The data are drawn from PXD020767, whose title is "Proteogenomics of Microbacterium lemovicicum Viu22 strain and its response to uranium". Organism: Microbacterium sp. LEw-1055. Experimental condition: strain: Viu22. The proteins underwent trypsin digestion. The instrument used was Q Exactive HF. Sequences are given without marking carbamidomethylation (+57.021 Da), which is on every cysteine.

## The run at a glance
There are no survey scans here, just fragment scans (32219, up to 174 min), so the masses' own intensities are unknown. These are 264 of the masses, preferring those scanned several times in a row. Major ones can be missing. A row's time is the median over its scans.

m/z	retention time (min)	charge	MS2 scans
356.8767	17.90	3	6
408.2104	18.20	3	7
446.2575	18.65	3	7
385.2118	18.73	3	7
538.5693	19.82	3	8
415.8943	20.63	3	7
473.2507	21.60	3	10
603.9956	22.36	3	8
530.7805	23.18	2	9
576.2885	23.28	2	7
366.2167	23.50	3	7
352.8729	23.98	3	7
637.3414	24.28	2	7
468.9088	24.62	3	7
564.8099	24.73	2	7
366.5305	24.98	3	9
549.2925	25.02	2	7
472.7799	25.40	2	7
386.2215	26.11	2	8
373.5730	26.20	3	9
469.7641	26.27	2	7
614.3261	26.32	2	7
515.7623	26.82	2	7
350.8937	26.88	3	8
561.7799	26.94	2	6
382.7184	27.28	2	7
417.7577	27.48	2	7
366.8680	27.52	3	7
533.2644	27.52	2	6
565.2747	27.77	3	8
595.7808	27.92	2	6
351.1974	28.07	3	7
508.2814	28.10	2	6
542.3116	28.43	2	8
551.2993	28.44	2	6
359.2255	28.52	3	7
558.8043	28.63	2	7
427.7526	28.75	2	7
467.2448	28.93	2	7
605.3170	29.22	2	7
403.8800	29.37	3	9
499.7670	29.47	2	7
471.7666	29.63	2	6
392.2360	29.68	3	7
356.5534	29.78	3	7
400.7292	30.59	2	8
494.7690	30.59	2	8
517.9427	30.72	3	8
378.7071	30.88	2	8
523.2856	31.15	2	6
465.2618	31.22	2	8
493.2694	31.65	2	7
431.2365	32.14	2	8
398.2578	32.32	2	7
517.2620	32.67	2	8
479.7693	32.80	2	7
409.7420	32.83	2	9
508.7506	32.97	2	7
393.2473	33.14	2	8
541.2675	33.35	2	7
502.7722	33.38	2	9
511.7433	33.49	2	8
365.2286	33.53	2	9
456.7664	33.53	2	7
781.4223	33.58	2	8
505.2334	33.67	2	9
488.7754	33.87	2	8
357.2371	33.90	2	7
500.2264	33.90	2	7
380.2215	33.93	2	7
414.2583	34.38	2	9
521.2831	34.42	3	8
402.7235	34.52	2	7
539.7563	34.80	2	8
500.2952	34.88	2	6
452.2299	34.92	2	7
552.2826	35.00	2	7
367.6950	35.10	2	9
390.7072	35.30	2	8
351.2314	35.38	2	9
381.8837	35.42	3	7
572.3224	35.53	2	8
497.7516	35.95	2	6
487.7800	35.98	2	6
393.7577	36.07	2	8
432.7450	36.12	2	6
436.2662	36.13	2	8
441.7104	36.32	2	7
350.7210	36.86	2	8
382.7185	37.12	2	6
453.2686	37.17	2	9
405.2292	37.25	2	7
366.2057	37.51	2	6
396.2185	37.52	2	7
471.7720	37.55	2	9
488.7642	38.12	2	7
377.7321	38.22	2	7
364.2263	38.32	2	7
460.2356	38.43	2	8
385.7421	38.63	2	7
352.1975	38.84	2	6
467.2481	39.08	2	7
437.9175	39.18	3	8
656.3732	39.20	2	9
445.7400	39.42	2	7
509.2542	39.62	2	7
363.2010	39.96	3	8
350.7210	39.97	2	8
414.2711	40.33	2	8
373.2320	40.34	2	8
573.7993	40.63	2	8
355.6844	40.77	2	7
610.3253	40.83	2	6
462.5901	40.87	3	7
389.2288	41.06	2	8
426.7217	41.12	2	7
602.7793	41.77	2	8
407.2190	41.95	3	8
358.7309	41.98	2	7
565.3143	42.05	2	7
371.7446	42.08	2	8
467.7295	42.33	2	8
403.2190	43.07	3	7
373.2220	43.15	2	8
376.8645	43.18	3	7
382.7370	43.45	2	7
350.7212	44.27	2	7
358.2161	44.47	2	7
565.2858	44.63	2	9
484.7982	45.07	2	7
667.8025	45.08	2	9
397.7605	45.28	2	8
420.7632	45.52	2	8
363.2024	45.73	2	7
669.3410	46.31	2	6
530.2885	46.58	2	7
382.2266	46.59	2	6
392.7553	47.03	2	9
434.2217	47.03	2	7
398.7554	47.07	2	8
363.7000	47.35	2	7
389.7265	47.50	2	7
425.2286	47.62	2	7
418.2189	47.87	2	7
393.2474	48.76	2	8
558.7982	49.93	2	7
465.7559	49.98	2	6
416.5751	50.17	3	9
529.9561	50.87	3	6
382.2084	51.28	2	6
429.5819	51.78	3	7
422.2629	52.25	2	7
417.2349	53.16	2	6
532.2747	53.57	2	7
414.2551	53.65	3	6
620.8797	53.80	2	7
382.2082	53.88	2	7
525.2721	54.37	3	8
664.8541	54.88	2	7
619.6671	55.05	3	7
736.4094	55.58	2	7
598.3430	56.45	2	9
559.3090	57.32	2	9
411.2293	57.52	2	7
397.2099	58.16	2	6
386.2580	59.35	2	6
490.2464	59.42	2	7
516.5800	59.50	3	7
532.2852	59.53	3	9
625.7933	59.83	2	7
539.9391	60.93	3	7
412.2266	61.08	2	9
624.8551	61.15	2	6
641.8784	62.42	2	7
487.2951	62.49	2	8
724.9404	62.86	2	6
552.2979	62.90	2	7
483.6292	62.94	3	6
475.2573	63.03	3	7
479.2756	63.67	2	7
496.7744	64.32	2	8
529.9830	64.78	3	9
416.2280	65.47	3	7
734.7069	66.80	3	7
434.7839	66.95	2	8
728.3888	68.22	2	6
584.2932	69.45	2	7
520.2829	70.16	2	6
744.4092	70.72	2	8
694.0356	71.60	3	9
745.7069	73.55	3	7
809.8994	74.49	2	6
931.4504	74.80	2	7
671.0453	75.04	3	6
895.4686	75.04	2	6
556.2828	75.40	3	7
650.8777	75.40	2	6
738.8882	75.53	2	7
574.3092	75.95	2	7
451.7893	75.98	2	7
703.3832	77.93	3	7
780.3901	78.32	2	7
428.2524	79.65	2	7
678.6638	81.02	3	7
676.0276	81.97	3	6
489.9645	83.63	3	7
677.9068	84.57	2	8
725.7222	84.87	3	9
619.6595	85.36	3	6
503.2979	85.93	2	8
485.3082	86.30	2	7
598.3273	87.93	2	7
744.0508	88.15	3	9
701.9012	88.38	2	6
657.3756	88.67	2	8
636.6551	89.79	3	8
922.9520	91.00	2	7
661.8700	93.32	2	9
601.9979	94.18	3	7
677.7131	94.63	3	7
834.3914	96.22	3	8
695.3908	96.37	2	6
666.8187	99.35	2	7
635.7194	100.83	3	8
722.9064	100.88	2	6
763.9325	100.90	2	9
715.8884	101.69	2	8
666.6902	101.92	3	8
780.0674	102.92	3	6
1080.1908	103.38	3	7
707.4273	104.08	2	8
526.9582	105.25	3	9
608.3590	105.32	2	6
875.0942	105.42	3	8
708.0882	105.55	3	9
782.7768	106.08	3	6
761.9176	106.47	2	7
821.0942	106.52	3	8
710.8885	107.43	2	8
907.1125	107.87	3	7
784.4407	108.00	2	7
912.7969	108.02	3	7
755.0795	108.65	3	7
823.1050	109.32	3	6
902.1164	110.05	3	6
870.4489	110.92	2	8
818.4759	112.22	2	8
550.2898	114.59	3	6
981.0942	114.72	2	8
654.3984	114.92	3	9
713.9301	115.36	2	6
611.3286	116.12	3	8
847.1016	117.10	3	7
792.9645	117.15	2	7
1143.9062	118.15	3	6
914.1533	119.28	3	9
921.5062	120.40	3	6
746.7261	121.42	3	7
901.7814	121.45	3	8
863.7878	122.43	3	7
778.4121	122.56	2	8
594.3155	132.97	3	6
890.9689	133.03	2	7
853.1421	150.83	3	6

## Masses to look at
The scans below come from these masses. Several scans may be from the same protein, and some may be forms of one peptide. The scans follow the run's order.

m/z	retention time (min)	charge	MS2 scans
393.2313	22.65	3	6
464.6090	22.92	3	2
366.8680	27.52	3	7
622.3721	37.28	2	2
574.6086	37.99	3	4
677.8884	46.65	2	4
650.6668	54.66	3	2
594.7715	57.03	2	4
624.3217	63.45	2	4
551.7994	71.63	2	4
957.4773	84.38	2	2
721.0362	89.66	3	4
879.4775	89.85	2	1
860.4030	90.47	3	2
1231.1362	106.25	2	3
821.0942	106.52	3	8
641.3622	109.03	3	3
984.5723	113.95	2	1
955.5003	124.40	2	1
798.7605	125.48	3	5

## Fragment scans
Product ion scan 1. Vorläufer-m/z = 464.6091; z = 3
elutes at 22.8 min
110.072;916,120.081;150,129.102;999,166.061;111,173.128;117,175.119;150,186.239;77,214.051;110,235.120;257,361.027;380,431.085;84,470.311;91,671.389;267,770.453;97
Annotation: 110.07 is Imm-H, 671.39 is y6, 175.12 is y1, 770.45 is y7, 470.31 is y4
Sequence: KTVVGHVSNPVVR
Assignment confidence: probable, 90%

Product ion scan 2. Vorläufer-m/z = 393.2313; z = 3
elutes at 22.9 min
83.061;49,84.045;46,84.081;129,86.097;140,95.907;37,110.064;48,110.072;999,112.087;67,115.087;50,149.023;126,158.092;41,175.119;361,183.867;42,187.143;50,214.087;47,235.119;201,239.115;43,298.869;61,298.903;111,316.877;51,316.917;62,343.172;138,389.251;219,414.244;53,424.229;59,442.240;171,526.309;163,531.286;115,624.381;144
Annotation: 110.07 is Imm-H, 175.12 is y1, 389.25 is y3, 442.24 is b4, 526.31 is y4, 86.10 is Imm-L/I, 343.17 is b3, 112.09 is Imm-R-NH3, 424.23 is b4-H2O, 414.24 is a4, 84.05 is Imm-E-H2O, 239.12 is internal-HT, 158.09 is y1-NH3
Sequence: EGRVPLHTLR
Assignment confidence: secure, 99%

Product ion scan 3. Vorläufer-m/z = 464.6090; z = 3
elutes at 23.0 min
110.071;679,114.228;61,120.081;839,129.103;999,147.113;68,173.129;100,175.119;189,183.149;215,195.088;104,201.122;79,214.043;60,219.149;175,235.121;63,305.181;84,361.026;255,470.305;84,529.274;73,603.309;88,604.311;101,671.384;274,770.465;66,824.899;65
The same precursor as scan 1 and at about the same time. The peaks in common include scan 1's y1, y4, y6 and y7.
Annotation: 110.07 is Imm-H, 671.38 is y6, 175.12 is y1, 470.31 is y4, 770.47 is y7
Sequence: KTVVGHVSNPVVR
Assignment confidence: probable, 90%

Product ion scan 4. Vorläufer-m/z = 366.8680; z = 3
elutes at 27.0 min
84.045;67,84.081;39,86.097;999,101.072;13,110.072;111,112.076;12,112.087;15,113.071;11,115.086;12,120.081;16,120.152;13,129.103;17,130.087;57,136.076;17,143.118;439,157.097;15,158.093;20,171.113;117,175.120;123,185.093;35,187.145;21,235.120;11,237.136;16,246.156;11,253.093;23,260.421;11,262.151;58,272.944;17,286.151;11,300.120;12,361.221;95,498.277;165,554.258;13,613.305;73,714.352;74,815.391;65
Annotation: 86.10 is Imm-L/I, 143.12 is a2, 498.28 is y4, 175.12 is y1, 171.11 is b2, 110.07 is Imm-H, 361.22 is y3, 714.35 is y6, 613.31 is y5, 815.39 is y7, 262.15 is y2, 253.09 is internal-DH, 158.09 is y1-NH3, 237.14 is internal-HV, 112.09 is Imm-R-NH3
Sequence: LGITTDHVSR
Assignment confidence: secure, 99%

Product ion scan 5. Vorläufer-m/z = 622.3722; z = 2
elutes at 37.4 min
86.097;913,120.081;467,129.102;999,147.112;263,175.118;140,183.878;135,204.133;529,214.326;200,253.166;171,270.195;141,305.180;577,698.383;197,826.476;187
Annotation: 129.10 is y1-H2O, 86.10 is Imm-L/I, 305.18 is y3, 204.13 is y2, 147.11 is y1, 698.38 is b6, 826.48 is b7, 253.17 is b2-NH3, 270.20 is b2
Sequence: IRADLEKLTGK
Assignment confidence: secure, 99%

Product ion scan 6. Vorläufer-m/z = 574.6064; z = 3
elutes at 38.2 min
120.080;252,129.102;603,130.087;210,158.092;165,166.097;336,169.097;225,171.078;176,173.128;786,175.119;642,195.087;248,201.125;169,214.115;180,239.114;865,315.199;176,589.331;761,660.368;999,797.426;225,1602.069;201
Annotation: 660.37 is y6, 239.11 is b2, 173.13 is internal-TV-CO, 589.33 is y5, 175.12 is y1, 797.43 is y7, 201.13 is internal-TV, 158.09 is y1-NH3
Sequence: HTVIDDEDHAAELTR
Assignment confidence: probable, 90%

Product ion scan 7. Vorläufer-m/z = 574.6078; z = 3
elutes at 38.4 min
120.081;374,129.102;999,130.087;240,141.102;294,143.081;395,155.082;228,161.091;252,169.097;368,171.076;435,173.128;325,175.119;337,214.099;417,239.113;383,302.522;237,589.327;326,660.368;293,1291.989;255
The same precursor as scan 6 and at about the same time. Shared peaks include that scan's b2, y1, y5 and y6.
Annotation: 239.11 is b2, 175.12 is y1, 589.33 is y5, 660.37 is y6
Sequence: HTVIDDEDHAAELTR
Assignment confidence: probable, 90%

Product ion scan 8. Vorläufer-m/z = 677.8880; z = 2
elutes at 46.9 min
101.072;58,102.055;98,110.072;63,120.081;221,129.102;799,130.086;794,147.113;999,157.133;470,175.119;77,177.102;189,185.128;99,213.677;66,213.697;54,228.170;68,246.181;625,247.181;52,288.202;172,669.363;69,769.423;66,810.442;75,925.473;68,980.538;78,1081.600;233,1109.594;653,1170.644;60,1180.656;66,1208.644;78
Annotation: 147.11 is y1, 129.10 is y1-H2O, 130.09 is y1-NH3, 1109.59 is b10, 246.18 is y2, 157.13 is a2, 1081.60 is a10, 185.13 is b2, 102.06 is Imm-E, 980.54 is b9, 669.36 is b6, 228.17 is y2-H2O, 1170.64 is y10
Sequence: ALDNVRPTLEVK
Assignment confidence: probable, 90%

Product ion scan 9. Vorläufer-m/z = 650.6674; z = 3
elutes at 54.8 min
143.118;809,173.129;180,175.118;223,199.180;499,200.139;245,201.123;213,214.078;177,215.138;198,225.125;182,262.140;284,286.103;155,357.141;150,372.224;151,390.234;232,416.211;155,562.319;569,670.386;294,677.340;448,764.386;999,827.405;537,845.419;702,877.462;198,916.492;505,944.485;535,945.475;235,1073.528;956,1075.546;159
Annotation: 1073.53 is b9, 845.42 is b7, 562.32 is y5, 827.41 is b7-H2O, 944.49 is b8, 916.49 is a8, 199.18 is a2, 677.34 is y6, 262.14 is y2, 200.14 is internal-AK, 390.23 is y3, 201.12 is internal-TV, 877.46 is y8, 173.13 is internal-TV-CO, 416.21 is internal-DTAK, 372.22 is y3-H2O
Sequence: LLDRDMTVELSDTAKDK
Assignment confidence: secure, 99%

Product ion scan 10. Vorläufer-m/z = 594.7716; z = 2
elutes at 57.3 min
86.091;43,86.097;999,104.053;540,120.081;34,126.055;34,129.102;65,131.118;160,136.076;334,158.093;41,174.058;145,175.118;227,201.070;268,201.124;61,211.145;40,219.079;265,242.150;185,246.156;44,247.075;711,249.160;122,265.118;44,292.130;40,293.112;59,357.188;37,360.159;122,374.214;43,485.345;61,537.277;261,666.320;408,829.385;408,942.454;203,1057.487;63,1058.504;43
Annotation: 86.10 is Imm-L/I, 247.08 is b2, 104.05 is Imm-M, 829.39 is y6, 666.32 is y5, 136.08 is Imm-Y, 219.08 is a2, 537.28 is y4, 175.12 is y1, 360.16 is b3, 1057.49 is y8, 293.11 is internal-YE, 265.12 is internal-YE-CO, 246.16 is y2, 374.21 is y3, 158.09 is y1-NH3, 292.13 is internal-YQ, 357.19 is y3-NH3
Sequence: MDLYEYQAR
Assignment confidence: secure, 99%

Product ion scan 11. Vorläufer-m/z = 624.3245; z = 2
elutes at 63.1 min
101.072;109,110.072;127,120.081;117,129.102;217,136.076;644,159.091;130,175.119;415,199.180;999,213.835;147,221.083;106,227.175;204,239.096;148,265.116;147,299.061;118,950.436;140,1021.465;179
Annotation: 199.18 is a2, 136.08 is Imm-Y, 175.12 is y1, 227.18 is b2, 1021.47 is y8, 950.44 is y7, 120.08 is Imm-F, 101.07 is Imm-Q
Sequence: LIASSQYFYR
Assignment confidence: probable, 90%

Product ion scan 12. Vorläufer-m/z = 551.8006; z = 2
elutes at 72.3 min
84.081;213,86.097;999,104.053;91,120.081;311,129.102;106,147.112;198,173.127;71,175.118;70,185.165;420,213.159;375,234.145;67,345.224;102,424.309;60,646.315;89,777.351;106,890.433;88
Annotation: 86.10 is Imm-L/I, 185.17 is a2, 213.16 is b2, 777.35 is y7, 345.22 is y3, 104.05 is Imm-M, 646.32 is y6, 890.43 is y8, 175.12 is y1
Sequence: VLLMGEDIGR
Assignment confidence: secure, 99%

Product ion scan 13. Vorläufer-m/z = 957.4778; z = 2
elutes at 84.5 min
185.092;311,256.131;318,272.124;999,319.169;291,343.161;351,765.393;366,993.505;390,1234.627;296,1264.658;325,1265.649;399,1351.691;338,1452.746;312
Annotation: 272.12 is b3-H2O, 993.51 is y9, 765.39 is y7, 343.16 is b4-H2O, 1351.69 is y13, 1264.66 is y12, 1452.75 is y14
Sequence: STTATTSGTLLDAEVFSGR
Assignment confidence: probable, 90%

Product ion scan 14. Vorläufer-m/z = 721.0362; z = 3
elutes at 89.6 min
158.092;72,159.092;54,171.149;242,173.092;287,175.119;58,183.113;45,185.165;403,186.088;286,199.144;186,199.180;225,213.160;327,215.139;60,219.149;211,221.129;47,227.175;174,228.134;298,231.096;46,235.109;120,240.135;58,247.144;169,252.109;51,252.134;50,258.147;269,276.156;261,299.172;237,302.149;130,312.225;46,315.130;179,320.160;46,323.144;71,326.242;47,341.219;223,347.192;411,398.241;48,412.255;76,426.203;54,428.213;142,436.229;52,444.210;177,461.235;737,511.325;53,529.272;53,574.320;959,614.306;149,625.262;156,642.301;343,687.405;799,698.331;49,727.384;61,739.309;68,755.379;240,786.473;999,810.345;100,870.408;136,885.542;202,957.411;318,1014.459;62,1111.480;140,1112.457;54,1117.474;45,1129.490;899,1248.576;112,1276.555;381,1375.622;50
Annotation: 786.47 is y7, 574.32 is y5, 1129.49 is b11, 687.41 is y6, 461.24 is y4, 347.19 is y3, 185.17 is internal-VI-CO, 1276.56 is b12, 642.30 is b6, 213.16 is internal-VI, 228.13 is internal-IN, 173.09 is b2, 186.09 is internal-AN, 258.15 is y2-H2O, 276.16 is y2, 171.15 is internal-VV-CO, 755.38 is b7, 299.17 is internal-INA, 199.18 is internal-II-CO, 341.22 is internal-IIN, 219.15 is internal-FV-CO, 885.54 is y8, 199.14 is internal-VV, 315.13 is internal-NAE, 444.21 is y4-NH3, 227.18 is internal-II, 247.14 is internal-FV, 625.26 is b6-NH3, 614.31 is a6, 428.21 is internal-INAE, 1111.48 is b11-H2O, 870.41 is b8, 302.15 is b3-H2O, 412.26 is internal-IINA, 158.09 is internal-AN-CO, 323.14 is internal-ANH, 1014.46 is b10, 727.38 is a7, 1112.46 is b11-NH3, 436.23 is internal-ANHI, 252.11 is internal-NH, 1375.62 is b13, 326.24 is internal-VII, 320.16 is b3
Sequence: ATFANHIDSGDFVVIINAEK
Assignment confidence: secure, 99%

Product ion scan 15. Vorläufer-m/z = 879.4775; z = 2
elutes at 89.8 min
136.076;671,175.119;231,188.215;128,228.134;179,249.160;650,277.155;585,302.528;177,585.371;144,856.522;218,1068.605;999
Annotation: 1068.61 is y10, 136.08 is Imm-Y, 249.16 is a2, 277.16 is b2, 175.12 is y1, 856.52 is y8, 228.13 is internal-IN, 585.37 is y5
Sequence: IYINADPDSALPIVTR
Assignment confidence: probable, 90%

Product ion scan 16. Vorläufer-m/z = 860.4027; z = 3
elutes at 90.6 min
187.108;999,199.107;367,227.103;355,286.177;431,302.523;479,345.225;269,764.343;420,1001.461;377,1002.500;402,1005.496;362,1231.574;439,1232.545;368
Annotation: 1231.57 is y10, 764.34 is y6, 1005.50 is y8
Sequence: GFTQDDSHLFVTPEQLEEETTR
Assignment confidence: uncertain, 60%

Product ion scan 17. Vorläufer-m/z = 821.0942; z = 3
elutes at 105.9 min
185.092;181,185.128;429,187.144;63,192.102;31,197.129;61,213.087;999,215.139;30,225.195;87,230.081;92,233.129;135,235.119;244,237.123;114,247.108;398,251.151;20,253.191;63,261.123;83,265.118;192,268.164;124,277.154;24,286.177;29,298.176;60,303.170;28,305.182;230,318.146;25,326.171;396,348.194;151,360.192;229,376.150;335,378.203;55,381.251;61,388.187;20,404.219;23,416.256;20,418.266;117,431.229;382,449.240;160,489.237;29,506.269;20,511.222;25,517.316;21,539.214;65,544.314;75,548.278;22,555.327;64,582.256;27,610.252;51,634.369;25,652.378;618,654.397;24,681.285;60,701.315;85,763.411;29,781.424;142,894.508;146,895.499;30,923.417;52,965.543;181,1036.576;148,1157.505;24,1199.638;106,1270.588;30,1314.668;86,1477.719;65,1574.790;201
Annotation: 213.09 is internal-PD, 652.38 is y6, 185.13 is b2, 247.11 is internal-YT-H2O, 326.17 is internal-LPD, 431.23 is b4-H2O, 376.15 is internal-PYD, 235.12 is internal-PH, 305.18 is y3, 360.19 is internal-IYT-H2O, 1574.79 is y14, 265.12 is internal-YT, 965.54 is y9, 185.09 is internal-PD-CO, 449.24 is b4, 348.19 is b3, 1036.58 is y10, 894.51 is y8, 781.42 is y7, 233.13 is internal-PY-CO, 418.27 is y4, 237.12 is internal-YT-CO, 1199.64 is y11, 1314.67 is y12, 701.32 is internal-PDLPYD, 261.12 is internal-PY, 544.31 is b5-H2O, 539.21 is internal-PYDY, 1477.72 is y13, 555.33 is y5, 187.14 is internal-TL-CO, 197.13 is internal-TL-H2O, 681.29 is internal-PYDYAA, 378.20 is internal-IYT, 610.25 is internal-PYDYA, 215.14 is internal-TL, 763.41 is y7-H2O, 489.24 is internal-DLPY, 634.37 is y6-H2O, 277.15 is internal-IY, 506.27 is internal-PHISA, 251.15 is internal-HI
Sequence: AIYTLPDLPYDYAALEPHISAK
Assignment confidence: secure, 99%

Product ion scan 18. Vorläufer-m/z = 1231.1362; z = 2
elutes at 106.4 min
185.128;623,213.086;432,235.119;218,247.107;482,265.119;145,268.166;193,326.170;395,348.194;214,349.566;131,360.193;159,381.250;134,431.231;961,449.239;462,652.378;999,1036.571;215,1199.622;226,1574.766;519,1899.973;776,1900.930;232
The same neutral mass as scan 17, in a different charge state. Shared peaks include that scan's b2, b3, b4, y6, y10, y11 and y14.
Annotation: 652.38 is y6, 431.23 is b4-H2O, 1899.97 is y17, 185.13 is b2, 1574.77 is y14, 247.11 is internal-YT-H2O, 449.24 is b4, 213.09 is internal-PD, 326.17 is internal-LPD, 1199.62 is y11, 235.12 is internal-PH, 1036.57 is y10, 348.19 is b3, 265.12 is internal-YT
Sequence: AIYTLPDLPYDYAALEPHISAK
Assignment confidence: probable, 90%

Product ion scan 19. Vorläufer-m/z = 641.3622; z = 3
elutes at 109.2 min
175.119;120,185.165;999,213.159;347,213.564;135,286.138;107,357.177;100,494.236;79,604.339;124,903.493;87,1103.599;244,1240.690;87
Annotation: 185.17 is a2, 213.16 is b2, 1103.60 is y11, 604.34 is y6, 175.12 is y1, 286.14 is internal-IGD, 357.18 is internal-IGDA, 903.49 is y9
Sequence: LVIGDALHSLGELGTSALR
Assignment confidence: probable, 90%

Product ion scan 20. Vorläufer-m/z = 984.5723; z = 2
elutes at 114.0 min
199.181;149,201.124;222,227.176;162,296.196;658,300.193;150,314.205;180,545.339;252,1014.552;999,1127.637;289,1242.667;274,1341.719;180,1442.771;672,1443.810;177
Annotation: 1014.55 is y10, 1442.77 is y14, 296.20 is b3-H2O, 1127.64 is y11, 1242.67 is y12, 545.34 is y5, 201.12 is internal-LS, 314.21 is b3, 1341.72 is y13, 227.18 is b2, 300.19 is internal-SLV, 199.18 is a2
Sequence: LLSLVTVDLPASVDTGVIR
Assignment confidence: probable, 90%

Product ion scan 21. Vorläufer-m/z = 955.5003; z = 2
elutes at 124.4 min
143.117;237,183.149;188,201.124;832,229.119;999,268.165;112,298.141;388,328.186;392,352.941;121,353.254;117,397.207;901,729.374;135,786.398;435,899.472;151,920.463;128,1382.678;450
Annotation: 229.12 is b2, 397.21 is b4-H2O, 201.12 is a2, 1382.68 is y13, 786.40 is y8, 328.19 is b3, 298.14 is internal-PAE, 899.47 is y9, 729.37 is y7, 268.17 is internal-LGP
Sequence: DLVSIPAEWLGPADLADK
Assignment confidence: probable, 90%

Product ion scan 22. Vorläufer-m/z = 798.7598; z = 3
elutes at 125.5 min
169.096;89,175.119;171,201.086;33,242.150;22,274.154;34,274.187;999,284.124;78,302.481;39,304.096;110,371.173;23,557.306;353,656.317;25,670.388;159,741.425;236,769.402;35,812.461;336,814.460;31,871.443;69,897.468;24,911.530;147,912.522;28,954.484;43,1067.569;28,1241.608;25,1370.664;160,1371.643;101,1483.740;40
Annotation: 274.19 is y2, 557.31 is y5, 812.46 is y8, 741.43 is y7, 175.12 is y1, 1370.66 is b13, 670.39 is y6, 911.53 is y9, 304.10 is b3, 169.10 is internal-PA, 284.12 is internal-PAD, 871.44 is b8, 1483.74 is b14, 201.09 is internal-AE, 1241.61 is b12, 371.17 is internal-PAMA, 242.15 is internal-QL
Sequence: GDMLGQLRPAMAELVAALPADVR
Assignment confidence: secure, 99%

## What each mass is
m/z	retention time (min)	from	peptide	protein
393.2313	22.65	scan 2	EGRVPLHTLR	rpsC
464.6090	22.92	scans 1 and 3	KTVVGHVSNPVVR	-
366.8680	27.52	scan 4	LGITTDHVSR	rpsC
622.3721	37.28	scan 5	IRADLEKLTGK	rpsC
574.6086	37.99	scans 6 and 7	HTVIDDEDHAAELTR	-
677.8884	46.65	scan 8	ALDNVRPTLEVK	rpsG
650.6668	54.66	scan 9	LLDRDMTVELSDTAKDK	-
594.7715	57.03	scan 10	MDLYEYQAR	sucC
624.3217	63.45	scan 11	LIASSQYFYR	-
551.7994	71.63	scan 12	VLLMGEDIGR	-
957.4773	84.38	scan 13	STTATTSGTLLDAEVFSGR	-
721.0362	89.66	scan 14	ATFANHIDSGDFVVIINAEK	-
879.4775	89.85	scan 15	IYINADPDSALPIVTR	-
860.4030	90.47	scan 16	GFTQDDSHLFVTPEQLEEETTR (uncertain)	-
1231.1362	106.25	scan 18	AIYTLPDLPYDYAALEPHISAK	-
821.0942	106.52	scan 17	AIYTLPDLPYDYAALEPHISAK	-
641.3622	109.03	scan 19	LVIGDALHSLGELGTSALR	-
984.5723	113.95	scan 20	LLSLVTVDLPASVDTGVIR	-
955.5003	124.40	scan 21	DLVSIPAEWLGPADLADK	-
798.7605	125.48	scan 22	GDMLGQLRPAMAELVAALPADVR	-

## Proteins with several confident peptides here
- Scans 2, 4 and 5: 3 peptides of Small ribosomal subunit protein uS3 (rpsC, A0A2T7WQT6, Microbacterium testaceum). These scans cover residues 12-21, 91-101 and 174-183 of its 252 residues.